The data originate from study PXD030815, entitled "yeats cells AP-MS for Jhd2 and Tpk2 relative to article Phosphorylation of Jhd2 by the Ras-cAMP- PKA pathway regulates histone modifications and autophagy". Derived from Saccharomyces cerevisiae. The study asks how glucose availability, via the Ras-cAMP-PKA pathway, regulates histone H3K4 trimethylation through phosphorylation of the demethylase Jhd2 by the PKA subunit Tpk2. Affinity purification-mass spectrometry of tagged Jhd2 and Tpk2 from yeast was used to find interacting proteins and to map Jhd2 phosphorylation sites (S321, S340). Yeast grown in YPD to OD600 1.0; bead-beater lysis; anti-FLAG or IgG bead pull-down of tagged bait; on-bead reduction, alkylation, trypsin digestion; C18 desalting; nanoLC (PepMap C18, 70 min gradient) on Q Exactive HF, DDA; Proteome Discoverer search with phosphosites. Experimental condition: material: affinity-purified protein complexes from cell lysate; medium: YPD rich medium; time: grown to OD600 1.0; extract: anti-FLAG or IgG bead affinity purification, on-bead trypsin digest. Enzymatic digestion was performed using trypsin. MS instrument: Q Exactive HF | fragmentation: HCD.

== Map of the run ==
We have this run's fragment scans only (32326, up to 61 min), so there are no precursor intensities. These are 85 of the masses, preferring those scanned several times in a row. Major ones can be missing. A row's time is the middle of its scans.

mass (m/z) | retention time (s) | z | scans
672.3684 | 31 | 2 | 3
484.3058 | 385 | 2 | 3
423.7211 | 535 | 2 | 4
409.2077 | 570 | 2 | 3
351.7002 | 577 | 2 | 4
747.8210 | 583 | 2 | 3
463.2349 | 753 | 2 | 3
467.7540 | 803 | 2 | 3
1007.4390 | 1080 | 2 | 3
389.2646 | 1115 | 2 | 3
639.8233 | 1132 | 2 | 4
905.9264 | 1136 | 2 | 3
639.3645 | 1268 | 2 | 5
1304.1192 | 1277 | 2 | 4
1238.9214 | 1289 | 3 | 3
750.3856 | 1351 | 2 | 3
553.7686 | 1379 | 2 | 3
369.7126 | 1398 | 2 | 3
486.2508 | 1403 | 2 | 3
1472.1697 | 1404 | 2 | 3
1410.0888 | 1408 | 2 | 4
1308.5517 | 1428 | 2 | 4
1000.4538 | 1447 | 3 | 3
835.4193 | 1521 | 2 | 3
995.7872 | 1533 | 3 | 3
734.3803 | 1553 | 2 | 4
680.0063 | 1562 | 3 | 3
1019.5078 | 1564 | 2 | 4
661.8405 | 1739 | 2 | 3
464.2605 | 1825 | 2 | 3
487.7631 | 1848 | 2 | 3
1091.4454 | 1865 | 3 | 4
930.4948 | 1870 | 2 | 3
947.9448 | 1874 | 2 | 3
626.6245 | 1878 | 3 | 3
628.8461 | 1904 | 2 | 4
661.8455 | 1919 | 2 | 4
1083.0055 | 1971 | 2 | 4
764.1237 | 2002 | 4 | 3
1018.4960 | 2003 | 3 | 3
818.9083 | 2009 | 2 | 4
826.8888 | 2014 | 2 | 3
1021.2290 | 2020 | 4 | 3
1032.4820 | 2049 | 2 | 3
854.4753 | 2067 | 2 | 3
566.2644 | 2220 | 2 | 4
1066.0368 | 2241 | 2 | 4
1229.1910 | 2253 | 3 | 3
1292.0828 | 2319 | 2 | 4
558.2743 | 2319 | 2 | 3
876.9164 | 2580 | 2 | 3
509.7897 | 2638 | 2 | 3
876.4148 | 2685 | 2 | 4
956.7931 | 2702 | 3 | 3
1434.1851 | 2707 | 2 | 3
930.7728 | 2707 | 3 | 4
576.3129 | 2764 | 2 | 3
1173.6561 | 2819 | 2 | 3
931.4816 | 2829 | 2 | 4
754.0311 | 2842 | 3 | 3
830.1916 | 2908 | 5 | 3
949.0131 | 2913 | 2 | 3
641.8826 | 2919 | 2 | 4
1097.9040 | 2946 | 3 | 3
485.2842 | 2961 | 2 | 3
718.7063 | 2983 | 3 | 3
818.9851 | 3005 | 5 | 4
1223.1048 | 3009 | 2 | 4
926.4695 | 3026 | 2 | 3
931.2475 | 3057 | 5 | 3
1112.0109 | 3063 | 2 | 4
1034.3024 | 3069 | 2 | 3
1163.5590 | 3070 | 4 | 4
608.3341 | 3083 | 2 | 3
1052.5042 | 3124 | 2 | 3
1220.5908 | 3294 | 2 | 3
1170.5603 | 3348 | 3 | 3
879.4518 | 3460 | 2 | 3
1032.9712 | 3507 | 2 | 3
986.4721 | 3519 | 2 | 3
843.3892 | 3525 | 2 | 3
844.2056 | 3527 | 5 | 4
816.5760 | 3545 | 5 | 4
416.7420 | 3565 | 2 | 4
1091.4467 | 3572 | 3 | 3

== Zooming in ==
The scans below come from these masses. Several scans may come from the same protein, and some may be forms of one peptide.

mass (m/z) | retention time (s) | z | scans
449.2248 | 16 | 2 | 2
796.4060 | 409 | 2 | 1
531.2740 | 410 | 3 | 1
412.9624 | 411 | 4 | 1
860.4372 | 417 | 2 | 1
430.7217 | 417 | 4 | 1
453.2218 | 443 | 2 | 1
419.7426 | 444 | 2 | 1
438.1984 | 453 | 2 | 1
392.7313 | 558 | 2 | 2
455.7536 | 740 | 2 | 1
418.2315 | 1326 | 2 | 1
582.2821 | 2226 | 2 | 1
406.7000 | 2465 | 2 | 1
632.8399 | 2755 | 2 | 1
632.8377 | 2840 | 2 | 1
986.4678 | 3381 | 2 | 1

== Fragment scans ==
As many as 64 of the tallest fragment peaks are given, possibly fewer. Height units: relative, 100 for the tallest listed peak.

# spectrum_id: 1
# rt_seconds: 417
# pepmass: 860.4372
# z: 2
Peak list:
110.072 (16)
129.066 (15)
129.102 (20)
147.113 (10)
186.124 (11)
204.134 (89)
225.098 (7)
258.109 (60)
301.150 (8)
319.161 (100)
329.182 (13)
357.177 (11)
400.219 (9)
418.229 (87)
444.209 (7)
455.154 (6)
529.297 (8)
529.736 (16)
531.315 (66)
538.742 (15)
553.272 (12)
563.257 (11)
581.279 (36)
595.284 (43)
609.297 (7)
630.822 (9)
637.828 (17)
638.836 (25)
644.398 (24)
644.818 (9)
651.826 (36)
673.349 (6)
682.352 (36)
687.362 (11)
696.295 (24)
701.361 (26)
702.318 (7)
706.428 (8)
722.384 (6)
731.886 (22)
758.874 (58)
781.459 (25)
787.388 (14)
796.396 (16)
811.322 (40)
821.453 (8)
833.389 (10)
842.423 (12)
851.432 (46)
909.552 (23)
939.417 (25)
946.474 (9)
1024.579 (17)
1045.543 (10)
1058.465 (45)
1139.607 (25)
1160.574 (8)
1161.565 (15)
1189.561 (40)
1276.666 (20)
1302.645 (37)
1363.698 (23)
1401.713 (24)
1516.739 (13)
Plausible peptides:
1. AGEVSHDDKHIIVDGK | firm
Assignments:
imm(H) 110.072
b2 129.066
y1-H2O 129.102
y1 147.113
y2-H2O 186.124
y2 204.134
int(SH) 225.098
b3 258.109
y3-H2O 301.150
y3 319.161
a4 329.182
b4 357.177
y4-H2O 400.219
y4 418.229
b5 444.209
int(SHDD) 455.154
b10-H2O^2 529.736
y5 531.315
b10^2 538.742
b6-H2O 563.257
b11^2 595.284
y11^2 638.836
y6 644.398
b12^2 651.826
y12-H2O^2 673.349
y12^2 682.352
b7 696.295
b13^2 701.361
y13^2 731.886
b14^2 758.874
y7 781.459
b15^2 787.388
b8 811.322
precursor-H2O^2 851.432
y8 909.552
b9 939.417
y9 1024.579
b10-H2O 1058.465
y10 1139.607
a11 1161.565
b11 1189.561
y11 1276.666
b12 1302.645
y12 1363.698
b13 1401.713
b14 1516.739

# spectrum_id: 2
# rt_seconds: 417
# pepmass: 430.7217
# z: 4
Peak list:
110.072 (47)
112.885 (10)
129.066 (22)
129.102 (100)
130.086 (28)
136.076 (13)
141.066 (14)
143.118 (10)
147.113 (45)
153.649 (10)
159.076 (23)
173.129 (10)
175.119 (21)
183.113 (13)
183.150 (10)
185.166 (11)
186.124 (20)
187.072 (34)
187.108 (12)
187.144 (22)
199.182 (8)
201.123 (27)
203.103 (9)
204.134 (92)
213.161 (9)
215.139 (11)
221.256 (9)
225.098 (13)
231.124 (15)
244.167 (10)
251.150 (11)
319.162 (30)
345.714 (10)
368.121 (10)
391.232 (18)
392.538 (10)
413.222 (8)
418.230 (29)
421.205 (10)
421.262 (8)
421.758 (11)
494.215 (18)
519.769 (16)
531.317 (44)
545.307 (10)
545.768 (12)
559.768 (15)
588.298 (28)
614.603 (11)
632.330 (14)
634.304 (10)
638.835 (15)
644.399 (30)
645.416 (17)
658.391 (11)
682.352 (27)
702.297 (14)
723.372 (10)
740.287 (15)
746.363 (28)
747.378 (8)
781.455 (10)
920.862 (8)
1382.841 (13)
Same neutral mass as scan 1, at another charge and at about the same time. Recurring here: that scan's y2, y3, y4, y5, y6, y7, y11^2 and y12^2.
Plausible peptides:
1. AGEVSHDDKHIIVDGK | firm
Assignments:
imm(H) 110.072
b2 129.066
y1-H2O 129.102
y1-NH3 130.086
y1 147.113
y2-H2O 186.124
y2-NH3 187.108
y2 204.134
y3 319.162
int(HDD) 368.121
y7^2 391.232
y4 418.230
y5 531.317
y11^2 638.835
y6 644.399
y12^2 682.352
y13-NH3^2 723.372
y7 781.455

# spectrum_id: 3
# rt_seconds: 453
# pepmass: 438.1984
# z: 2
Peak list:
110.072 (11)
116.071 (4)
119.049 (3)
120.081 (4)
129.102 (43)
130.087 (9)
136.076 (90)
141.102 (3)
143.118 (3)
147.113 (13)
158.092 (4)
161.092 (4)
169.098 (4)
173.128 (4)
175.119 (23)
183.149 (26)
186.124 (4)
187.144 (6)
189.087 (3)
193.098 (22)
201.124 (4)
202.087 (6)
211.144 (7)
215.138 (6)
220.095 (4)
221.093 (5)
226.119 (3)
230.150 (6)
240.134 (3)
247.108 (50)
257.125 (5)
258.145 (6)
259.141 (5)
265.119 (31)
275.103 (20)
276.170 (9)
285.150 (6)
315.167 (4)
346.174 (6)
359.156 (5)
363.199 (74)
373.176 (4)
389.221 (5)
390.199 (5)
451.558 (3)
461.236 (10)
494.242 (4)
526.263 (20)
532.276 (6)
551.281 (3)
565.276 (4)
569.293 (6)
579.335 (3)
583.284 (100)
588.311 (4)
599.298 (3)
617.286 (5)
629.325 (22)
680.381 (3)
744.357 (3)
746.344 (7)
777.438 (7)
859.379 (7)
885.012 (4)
Plausible peptides:
1. EYGYSTR | firm
Assignments:
imm(Y) 136.076
y1-NH3 158.092
int(ST-CO) 161.092
y1 175.119
int(ST) 189.087
int(YG-CO) 193.098
int(YG) 221.093
y2-NH3 259.141
a2 265.119
b2-H2O 275.103
y2 276.170
y3-NH3 346.174
y3 363.199
y4 526.263
y5-H2O 565.276
y5 583.284
y6 746.344

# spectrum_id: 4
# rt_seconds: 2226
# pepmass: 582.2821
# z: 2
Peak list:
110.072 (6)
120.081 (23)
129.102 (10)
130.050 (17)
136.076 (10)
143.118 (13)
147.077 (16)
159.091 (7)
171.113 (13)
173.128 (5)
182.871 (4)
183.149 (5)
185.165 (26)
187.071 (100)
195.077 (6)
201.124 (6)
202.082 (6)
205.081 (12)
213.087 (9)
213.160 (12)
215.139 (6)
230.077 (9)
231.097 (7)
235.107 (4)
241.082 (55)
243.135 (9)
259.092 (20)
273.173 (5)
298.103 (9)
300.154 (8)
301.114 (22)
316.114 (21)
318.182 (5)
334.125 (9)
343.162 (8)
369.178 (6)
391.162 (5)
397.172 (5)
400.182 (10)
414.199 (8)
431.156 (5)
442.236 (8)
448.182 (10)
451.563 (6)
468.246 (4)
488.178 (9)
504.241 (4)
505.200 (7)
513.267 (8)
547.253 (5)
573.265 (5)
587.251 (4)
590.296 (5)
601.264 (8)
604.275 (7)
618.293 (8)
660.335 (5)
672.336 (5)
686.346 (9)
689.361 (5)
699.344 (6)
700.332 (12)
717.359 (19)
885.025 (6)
Plausible peptides:
1. VINDAFGIEEG | firm
Assignments:
imm(F) 120.081
a2 185.165
y2-H2O 187.071
y2 205.081
b2 213.160
int(GIE) 300.154
int(NDA) 301.114
y3-H2O 316.114
int(FGI) 318.182
y3 334.125
int(IND) 343.162
int(DAFG) 391.162
int(INDA) 414.199
b4 442.236
int(NDAF) 448.182
b5 513.267
b6 660.335
a7 689.361
b7-H2O 699.344
b7-NH3 700.332
b7 717.359

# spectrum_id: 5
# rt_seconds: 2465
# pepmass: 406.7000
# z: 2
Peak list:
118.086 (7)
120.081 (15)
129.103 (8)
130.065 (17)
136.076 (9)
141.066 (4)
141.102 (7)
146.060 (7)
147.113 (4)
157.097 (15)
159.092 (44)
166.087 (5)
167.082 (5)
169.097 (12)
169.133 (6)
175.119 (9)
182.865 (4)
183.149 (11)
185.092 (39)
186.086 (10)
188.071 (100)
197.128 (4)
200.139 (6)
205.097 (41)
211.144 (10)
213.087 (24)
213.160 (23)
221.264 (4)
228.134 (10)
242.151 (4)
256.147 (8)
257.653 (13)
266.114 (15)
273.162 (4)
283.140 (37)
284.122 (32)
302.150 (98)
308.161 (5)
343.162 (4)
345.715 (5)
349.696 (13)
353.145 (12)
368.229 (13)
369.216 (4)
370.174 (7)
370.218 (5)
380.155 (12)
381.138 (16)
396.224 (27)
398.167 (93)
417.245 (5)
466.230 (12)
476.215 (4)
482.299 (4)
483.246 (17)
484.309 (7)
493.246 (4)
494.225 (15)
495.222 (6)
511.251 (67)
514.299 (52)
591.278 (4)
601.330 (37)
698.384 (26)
Plausible peptides:
1. DPANLPW | good
Assignments:
int(PA-CO) 141.102
imm(W) 159.092
int(PA) 169.097
int(LP-CO) 183.149
a2 185.092
int(AN) 186.086
int(NL-CO) 200.139
y1 205.097
int(LP) 211.144
b2 213.087
int(NL) 228.134
b3-H2O 266.114
int(PAN) 283.140
b3 284.122
y2 302.150
a4 370.174
b4-H2O 380.155
b4-NH3 381.138
int(PANL) 396.224
b4 398.167
b5-H2O 493.246
b5-NH3 494.225
b5 511.251
b6-NH3 591.278

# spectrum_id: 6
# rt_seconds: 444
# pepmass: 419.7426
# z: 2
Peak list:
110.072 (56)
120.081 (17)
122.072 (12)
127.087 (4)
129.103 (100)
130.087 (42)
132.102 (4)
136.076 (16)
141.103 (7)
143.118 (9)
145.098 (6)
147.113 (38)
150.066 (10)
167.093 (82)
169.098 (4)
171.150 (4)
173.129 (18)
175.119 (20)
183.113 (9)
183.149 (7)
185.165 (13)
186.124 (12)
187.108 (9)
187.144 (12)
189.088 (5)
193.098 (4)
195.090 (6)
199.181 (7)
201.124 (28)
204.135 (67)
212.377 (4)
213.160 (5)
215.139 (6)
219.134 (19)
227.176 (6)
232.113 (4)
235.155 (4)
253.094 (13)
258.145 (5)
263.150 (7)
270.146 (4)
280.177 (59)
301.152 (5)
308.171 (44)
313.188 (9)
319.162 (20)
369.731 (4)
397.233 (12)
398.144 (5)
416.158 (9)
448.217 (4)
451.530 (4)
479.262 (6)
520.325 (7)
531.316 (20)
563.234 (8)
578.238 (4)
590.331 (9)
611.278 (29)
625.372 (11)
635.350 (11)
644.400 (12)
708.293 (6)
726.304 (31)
Compared with scan 2, this peptide measures about 881.39 Da lighter. Recurring here: that scan's y1, y2, y3, y5 and y6.
Plausible peptides:
1. H(+57.02)IIVDGK | tentative
2. (+57.02)-HIIVDGK | speculative
Assignments for the leading candidate:
imm(H) 110.072
y1-H2O 129.103
y1-NH3 130.087
y1 147.113
a1 167.093
int(IV-CO) 185.165
y2-H2O 186.124
y2-NH3 187.108
int(II-CO) 199.181
y2 204.135
int(IV) 213.160
int(II) 227.176
a2 280.177
y3-H2O 301.152
b2 308.171
y3 319.162
b4 520.325
y5 531.316
b5 635.350
y6 644.400

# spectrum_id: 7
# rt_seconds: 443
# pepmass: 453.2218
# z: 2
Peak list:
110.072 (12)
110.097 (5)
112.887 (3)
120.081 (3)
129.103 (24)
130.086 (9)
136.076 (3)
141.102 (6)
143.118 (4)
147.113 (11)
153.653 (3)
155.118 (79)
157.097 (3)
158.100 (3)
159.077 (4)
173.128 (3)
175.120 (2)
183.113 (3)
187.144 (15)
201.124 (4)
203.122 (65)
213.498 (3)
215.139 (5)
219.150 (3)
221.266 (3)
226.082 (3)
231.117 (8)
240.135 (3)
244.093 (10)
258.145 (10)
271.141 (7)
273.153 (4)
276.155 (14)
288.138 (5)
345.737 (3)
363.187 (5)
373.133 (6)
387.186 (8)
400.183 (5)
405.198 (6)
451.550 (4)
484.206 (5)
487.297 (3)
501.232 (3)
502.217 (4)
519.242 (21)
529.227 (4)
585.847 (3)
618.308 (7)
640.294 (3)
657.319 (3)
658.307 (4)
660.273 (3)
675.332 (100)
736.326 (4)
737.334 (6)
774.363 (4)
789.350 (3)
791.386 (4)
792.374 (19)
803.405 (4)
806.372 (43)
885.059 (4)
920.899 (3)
Plausible peptides:
1. VMGVNEEK | firm
Assignments:
y1-H2O 129.103
y1-NH3 130.086
y1 147.113
int(GV) 157.097
a2 203.122
int(NE-H2O) 226.082
b2 231.117
int(NE) 244.093
y2-H2O 258.145
int(GVN) 271.141
y2 276.155
b3 288.138
int(NEE) 373.133
y3-H2O 387.186
int(GVNE) 400.183
y3 405.198
y4-H2O 501.232
y4-NH3 502.217
y4 519.242
y5 618.308
y6-H2O 657.319
y6-NH3 658.307
y6 675.332
y7-NH3 789.350
y7 806.372

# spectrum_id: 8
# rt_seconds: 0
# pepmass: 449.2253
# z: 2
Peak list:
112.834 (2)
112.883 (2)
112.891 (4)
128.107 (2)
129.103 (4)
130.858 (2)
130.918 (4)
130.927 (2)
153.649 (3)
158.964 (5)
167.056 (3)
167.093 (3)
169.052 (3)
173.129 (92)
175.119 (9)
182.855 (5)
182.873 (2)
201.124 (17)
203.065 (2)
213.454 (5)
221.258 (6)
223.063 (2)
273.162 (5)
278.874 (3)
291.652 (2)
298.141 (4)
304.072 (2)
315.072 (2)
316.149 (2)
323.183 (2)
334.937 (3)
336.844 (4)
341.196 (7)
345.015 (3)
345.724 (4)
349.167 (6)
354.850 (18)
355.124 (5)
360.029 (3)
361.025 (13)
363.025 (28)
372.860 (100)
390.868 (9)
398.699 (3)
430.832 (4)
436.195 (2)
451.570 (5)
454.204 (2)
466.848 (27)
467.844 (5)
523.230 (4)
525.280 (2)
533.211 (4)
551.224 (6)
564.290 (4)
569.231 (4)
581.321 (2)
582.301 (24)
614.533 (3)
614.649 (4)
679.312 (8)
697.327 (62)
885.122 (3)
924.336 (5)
Plausible peptides:
1. TVDGPSH(+57.02)K | fair
Assignments:
y1-H2O 129.103
a2 173.129
b2 201.124
y5^2 291.652
b3-H2O 298.141
b3 316.149
y2-H2O 323.183
y2 341.196
y6^2 349.167
y7^2 398.699
int(GPSH(+57.02)) 436.195
y4 525.280
y5-H2O 564.290
y5 582.301
y6-H2O 679.312
y6 697.327

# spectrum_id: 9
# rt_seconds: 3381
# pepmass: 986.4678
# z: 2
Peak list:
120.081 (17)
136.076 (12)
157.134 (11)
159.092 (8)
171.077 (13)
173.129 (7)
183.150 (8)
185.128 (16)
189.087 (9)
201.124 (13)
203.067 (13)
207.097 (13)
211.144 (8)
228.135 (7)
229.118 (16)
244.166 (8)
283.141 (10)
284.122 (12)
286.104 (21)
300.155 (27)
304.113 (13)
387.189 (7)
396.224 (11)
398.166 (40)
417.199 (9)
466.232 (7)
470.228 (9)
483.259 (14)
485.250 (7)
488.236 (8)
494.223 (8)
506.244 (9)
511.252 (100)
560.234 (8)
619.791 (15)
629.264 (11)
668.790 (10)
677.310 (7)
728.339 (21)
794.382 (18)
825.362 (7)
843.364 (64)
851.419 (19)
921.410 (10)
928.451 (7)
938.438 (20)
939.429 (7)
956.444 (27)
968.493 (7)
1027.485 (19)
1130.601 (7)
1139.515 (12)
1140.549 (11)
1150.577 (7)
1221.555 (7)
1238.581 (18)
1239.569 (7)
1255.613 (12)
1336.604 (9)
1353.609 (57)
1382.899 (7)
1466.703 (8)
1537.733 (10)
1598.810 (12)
Compared with scan 5, this peptide measures about 1159.54 Da heavier. The peaks in common include scan 5's b3, b4 and b5.
Plausible peptides:
1. DPANLPWGSSNVDIAIDST | firm
Assignments:
int(IA-CO) 157.134
imm(W) 159.092
int(LP-CO) 183.150
int(IA) 185.128
y2-H2O 189.087
int(DI-CO) 201.124
int(DS) 203.067
y2 207.097
int(LP) 211.144
int(NL) 228.135
int(DI) 229.118
int(PAN) 283.141
b3 284.122
int(DIA) 300.155
y3-H2O 304.113
int(AIDS) 387.189
int(PANL) 396.224
b4 398.166
y4-H2O 417.199
a5 483.259
y5-H2O 488.236
b5-NH3 494.223
y5 506.244
b5 511.252
int(PWGSSN) 629.264
b7 794.382
b9-NH3 921.410
b9 938.438
b11 1139.515
b12-NH3 1221.555
b12 1238.581
b13 1353.609
b14 1466.703
b15 1537.733

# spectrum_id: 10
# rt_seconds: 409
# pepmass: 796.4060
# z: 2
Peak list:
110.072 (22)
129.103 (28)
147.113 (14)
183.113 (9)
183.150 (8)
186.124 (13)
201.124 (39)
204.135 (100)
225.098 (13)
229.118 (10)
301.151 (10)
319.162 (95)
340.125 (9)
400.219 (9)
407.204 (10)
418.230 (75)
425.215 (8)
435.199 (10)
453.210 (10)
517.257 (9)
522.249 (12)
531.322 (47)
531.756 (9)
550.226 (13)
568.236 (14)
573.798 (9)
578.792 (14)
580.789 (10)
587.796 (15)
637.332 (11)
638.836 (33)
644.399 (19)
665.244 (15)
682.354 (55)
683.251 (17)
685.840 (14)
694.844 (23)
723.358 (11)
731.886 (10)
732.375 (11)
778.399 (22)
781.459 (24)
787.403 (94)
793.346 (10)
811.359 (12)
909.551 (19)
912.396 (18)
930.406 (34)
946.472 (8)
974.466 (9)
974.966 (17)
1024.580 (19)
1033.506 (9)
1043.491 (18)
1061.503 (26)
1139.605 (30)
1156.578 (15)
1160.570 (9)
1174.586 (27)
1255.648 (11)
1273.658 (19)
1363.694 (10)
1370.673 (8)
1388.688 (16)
Against scan 2, the neutral mass is about 128.06 Da lighter. The peaks in common include that scan's y1, y2, y3, y4, y6, y7, y11^2 and y12^2.
Plausible peptides:
1. EVSHDDKHIIVDGK | firm
Assignments:
imm(H) 110.072
y1-H2O 129.103
y1 147.113
y2-H2O 186.124
a2 201.124
y2 204.135
int(SH) 225.098
b2 229.118
y3-H2O 301.151
y3 319.162
int(SHD) 340.125
y4-H2O 400.219
y4 418.230
a4 425.215
b4-H2O 435.199
b4 453.210
b9-H2O^2 522.249
b5-H2O 550.226
b5 568.236
b10-H2O^2 578.792
b10^2 587.796
b11^2 637.332
y11^2 638.836
y6 644.399
y12^2 682.354
b12-H2O^2 685.840
b12^2 694.844
b13^2 723.358
y13^2 731.886
y7 781.459
precursor-H2O^2 787.403
b7-H2O 793.346
b7 811.359
y8 909.551
b8-H2O 930.406
y9 1024.580
a9 1033.506
b9-H2O 1043.491
b9 1061.503
y10 1139.605
b10-H2O 1156.578
b10 1174.586
b11-H2O 1255.648
b11 1273.658
y12 1363.694
b12-H2O 1370.673
b12 1388.688

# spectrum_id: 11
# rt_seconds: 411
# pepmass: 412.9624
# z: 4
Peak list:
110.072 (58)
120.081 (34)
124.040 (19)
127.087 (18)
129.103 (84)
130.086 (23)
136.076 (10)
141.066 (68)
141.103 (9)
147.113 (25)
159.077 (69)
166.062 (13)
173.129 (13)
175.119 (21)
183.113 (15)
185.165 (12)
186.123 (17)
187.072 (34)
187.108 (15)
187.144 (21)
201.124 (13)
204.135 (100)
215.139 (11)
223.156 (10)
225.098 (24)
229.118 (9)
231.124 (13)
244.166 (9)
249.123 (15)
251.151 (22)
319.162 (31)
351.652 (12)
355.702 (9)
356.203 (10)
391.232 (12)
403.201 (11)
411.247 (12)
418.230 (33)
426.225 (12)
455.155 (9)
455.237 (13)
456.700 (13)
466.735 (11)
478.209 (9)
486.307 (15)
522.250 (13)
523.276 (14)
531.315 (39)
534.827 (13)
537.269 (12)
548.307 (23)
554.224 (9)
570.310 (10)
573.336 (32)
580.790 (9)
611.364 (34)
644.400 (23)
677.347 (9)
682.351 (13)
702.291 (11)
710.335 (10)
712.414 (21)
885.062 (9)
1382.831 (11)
Relative to scan 10, the neutral mass is about 57.02 Da heavier. Recurring here: scan 10's y1, y2, y3, y4, y6 and y12^2.
Plausible peptides:
1. GEVSHDDKHIIVDGK | firm
Assignments:
imm(H) 110.072
y1-H2O 129.103
y1-NH3 130.086
y1 147.113
a2 159.077
y2-H2O 186.123
b2 187.072
y2-NH3 187.108
y2 204.135
y3 319.162
y7^2 391.232
y4 418.230
y11^3 426.225
int(SHDD) 455.155
y12^3 455.237
y5 531.315
y10^2 570.310
y6 644.400
y12^2 682.351

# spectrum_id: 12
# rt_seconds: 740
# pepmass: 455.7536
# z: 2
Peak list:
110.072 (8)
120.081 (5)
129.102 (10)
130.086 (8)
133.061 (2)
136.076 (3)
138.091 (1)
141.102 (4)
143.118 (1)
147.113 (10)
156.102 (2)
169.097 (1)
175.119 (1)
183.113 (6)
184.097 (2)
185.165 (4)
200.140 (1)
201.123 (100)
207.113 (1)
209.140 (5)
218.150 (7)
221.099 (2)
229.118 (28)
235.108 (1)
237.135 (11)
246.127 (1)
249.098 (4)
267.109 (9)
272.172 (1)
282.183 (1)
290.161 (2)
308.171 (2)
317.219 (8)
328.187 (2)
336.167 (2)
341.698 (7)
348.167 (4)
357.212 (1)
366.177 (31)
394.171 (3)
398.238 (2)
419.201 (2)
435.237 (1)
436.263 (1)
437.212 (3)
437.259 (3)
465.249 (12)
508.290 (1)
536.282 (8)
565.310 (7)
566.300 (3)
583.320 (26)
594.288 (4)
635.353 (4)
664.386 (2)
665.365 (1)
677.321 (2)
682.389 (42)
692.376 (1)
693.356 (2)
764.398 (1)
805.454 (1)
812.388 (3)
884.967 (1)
Plausible peptides:
1. DLVEHVAK | firm
Assignments:
imm(H) 110.072
y1-H2O 129.102
y1-NH3 130.086
y1 147.113
y2-H2O 200.140
a2 201.123
int(HV-CO) 209.140
y2 218.150
b2 229.118
int(HV) 237.135
int(EH-H2O) 249.098
int(EH) 267.109
int(HVA) 308.171
y3 317.219
b3 328.187
y6^2 341.698
int(VEH-H2O) 348.167
int(VEH) 366.177
y7^2 398.238
y4-H2O 436.263
int(EHVA) 437.212
int(VEHV) 465.249
y5-H2O 565.310
y5 583.320
b5 594.288
y6-NH3 665.365
y6 682.389
b6 693.356
b7 764.398

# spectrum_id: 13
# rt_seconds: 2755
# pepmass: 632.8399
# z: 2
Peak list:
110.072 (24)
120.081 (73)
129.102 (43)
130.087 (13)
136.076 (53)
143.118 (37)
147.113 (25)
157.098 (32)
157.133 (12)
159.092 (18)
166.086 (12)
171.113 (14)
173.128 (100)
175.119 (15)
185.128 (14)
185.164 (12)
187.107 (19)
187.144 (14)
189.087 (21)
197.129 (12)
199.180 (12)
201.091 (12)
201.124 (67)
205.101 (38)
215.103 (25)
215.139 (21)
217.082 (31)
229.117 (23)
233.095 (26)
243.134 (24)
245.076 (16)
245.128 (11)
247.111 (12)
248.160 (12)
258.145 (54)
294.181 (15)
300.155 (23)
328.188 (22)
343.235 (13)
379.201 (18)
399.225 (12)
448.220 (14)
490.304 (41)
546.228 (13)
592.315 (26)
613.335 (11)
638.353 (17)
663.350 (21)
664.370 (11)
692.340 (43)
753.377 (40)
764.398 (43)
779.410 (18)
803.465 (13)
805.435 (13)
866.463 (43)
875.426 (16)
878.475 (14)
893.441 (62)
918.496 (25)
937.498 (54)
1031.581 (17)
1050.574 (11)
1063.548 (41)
Plausible peptides:
1. VDIAIDSTGVFK | firm
Assignments:
imm(F) 120.081
y1-H2O 129.102
y1-NH3 130.087
y1 147.113
a2 187.107
b2 215.103
int(TGV) 258.145
y2 294.181
int(DIA) 300.155
b3 328.188
b4 399.225
y6 638.353
y7 753.377
y8 866.463
y9 937.498
y10 1050.574

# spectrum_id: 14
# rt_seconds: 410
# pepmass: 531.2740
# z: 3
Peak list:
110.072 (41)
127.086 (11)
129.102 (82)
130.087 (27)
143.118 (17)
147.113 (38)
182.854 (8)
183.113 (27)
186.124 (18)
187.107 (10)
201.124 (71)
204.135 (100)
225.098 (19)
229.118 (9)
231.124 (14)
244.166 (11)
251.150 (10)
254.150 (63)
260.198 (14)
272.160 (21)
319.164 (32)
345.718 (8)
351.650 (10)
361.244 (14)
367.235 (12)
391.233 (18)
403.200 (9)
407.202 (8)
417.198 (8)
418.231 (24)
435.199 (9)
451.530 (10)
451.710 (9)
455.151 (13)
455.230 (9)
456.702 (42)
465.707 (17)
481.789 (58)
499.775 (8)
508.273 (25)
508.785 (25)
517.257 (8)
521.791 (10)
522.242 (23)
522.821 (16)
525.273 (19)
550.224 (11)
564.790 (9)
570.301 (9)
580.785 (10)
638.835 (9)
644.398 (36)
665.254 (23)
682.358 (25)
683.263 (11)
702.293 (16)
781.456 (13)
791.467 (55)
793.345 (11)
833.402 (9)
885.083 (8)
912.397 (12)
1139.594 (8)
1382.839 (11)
The same neutral mass as scan 10, in a different charge state and at about the same time. Recurring here: that scan's y2, y3, y4, y6, y7, y10, y11^2 and y12^2.
Plausible peptides:
1. EVSHDDKHIIVDGK | firm
Assignments:
imm(H) 110.072
y1-H2O 129.102
y1-NH3 130.087
y1 147.113
y2-H2O 186.124
y2-NH3 187.107
a2 201.124
y2 204.135
int(SH) 225.098
b2 229.118
int(HI) 251.150
y3 319.164
y7^2 391.233
y4 418.231
b4-H2O 435.199
int(SHDD) 455.151
b8-H2O^2 465.707
b9-H2O^2 522.242
precursor-H2O^3 525.273
b5-H2O 550.224
y10^2 570.301
y11^2 638.835
y6 644.398
b6-H2O 665.254
y12^2 682.358
b6 683.263
y7 781.456
b7-H2O 793.345
y10 1139.594

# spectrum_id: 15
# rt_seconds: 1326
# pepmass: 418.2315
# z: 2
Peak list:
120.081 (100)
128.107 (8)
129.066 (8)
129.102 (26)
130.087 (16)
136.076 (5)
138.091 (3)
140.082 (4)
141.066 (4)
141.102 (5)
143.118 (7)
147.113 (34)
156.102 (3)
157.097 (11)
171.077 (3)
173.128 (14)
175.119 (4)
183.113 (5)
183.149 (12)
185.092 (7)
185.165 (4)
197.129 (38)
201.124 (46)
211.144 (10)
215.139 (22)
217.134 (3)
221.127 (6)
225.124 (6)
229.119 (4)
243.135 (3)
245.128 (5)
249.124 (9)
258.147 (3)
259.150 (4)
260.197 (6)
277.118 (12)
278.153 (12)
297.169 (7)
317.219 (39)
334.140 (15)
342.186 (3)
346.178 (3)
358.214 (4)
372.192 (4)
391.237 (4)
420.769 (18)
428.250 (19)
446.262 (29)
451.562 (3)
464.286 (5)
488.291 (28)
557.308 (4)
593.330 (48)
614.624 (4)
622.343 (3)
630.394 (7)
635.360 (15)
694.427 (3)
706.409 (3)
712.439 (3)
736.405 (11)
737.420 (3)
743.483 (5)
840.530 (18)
Plausible peptides:
1. ELFEGLK | firm
Assignments:
imm(F) 120.081
y1-H2O 129.102
y1-NH3 130.087
y1 147.113
a2 215.139
b2-H2O 225.124
b2 243.135
int(FE-CO) 249.124
y2 260.197
int(FE) 277.118
y5^2 297.169
y3 317.219
int(FEG) 334.140
b3-H2O 372.192
y4-H2O 428.250
y4 446.262
y5 593.330
y6 706.409

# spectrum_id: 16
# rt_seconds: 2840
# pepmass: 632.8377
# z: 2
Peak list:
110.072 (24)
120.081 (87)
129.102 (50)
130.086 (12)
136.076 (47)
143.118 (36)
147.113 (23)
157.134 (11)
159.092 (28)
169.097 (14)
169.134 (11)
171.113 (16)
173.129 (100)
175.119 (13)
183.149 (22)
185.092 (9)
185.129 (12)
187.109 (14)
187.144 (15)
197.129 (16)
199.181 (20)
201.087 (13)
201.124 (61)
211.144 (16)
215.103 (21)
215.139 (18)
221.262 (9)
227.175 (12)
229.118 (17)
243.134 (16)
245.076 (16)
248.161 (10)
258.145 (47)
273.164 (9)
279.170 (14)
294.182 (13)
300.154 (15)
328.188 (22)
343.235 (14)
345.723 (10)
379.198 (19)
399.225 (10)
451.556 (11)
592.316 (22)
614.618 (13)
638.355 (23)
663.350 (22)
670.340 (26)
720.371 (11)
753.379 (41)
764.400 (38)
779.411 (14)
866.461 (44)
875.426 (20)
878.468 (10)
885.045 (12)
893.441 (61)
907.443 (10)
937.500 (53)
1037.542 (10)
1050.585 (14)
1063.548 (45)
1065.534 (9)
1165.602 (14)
The same precursor as scan 13. Recurring here: scan 13's b4, y1, y2, y6, y7, y8, y9 and y10.
Plausible peptides:
1. VDIAIDSTGVFK | good
Assignments:
imm(F) 120.081
y1-H2O 129.102
y1-NH3 130.086
y1 147.113
a2 187.109
b2 215.103
int(TGV) 258.145
y2 294.182
int(DIA) 300.154
b3 328.188
b4 399.225
y6 638.355
y7 753.379
y8 866.461
y9 937.500
y10 1050.585
y11 1165.602

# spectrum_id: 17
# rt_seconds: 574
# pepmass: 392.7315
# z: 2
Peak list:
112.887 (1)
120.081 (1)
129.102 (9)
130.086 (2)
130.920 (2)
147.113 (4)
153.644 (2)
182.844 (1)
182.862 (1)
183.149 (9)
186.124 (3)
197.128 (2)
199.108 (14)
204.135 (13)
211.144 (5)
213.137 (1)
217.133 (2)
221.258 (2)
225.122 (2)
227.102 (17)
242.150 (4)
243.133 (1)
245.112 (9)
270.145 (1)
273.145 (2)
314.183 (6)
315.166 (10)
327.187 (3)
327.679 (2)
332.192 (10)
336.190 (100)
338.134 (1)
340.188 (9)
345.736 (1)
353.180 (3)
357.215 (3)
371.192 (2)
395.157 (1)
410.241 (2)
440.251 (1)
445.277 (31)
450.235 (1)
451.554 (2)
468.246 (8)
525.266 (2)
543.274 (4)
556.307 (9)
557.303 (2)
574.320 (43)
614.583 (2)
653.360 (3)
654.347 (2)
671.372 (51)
Plausible peptides:
1. LPELQGK | firm
Assignments:
y1-H2O 129.102
y1-NH3 130.086
y1 147.113
a2 183.149
y2-H2O 186.124
int(PE-CO) 199.108
y2 204.135
b2 211.144
int(EL-H2O) 225.122
int(PE) 227.102
int(LQ) 242.150
int(EL) 243.133
y3-H2O 314.183
y3-NH3 315.166
y6-H2O^2 327.187
y6-NH3^2 327.679
y3 332.192
y6^2 336.190
b3 340.188
int(ELQ-H2O) 353.180
int(ELQ) 371.192
y4 445.277
int(PELQ) 468.246
int(PELQG) 525.266
y5-H2O 556.307
y5 574.320
y6-H2O 653.360
y6-NH3 654.347
y6 671.372

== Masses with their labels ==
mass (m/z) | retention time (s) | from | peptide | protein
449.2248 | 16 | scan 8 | TVDGPSH(+57.02)K (uncertain) | TDH3 (or a close relative), if the peptide is right
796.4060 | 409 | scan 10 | EVSHDDKHIIVDGK | TDH3
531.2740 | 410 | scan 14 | EVSHDDKHIIVDGK | TDH3
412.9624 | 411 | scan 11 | GEVSHDDKHIIVDGK | TDH3
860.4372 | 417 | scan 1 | AGEVSHDDKHIIVDGK | TDH3
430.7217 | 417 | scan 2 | AGEVSHDDKHIIVDGK | TDH3
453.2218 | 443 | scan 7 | VMGVNEEK | TDH3 (or a close relative)
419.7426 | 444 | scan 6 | H(+57.02)IIVDGK (site uncertain) | TDH3
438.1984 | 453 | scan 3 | EYGYSTR | TDH3 (or a close relative)
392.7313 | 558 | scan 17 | LPELQGK | TDH3 (or a close relative)
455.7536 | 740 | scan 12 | DLVEHVAK | TDH3 (or a close relative)
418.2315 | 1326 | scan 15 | ELFEGLK | BAT1
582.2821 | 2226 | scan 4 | VINDAFGIEEG | TDH3 (or a close relative)
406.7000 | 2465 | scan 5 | DPANLPW | TDH3 (or a close relative)
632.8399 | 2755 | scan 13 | VDIAIDSTGVFK | TDH3
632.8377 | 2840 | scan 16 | VDIAIDSTGVFK | TDH3
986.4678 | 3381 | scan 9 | DPANLPWGSSNVDIAIDST | TDH3

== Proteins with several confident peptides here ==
- Scans 1, 2, 3, 4, 5, 6, 7, 9, 10, 11, 12, 13, 14, 16 and 17: 12 peptides of Glyceraldehyde-3-phosphate dehydrogenase 3 (TDH3, P00359). These scans cover residues 55-70, 79-101, 130-137, 161-171, 219-225, 315-321 and 324-331 of its 332 residues. 6 of the peptides could also come from a close relative. Scan 8 may belong here too.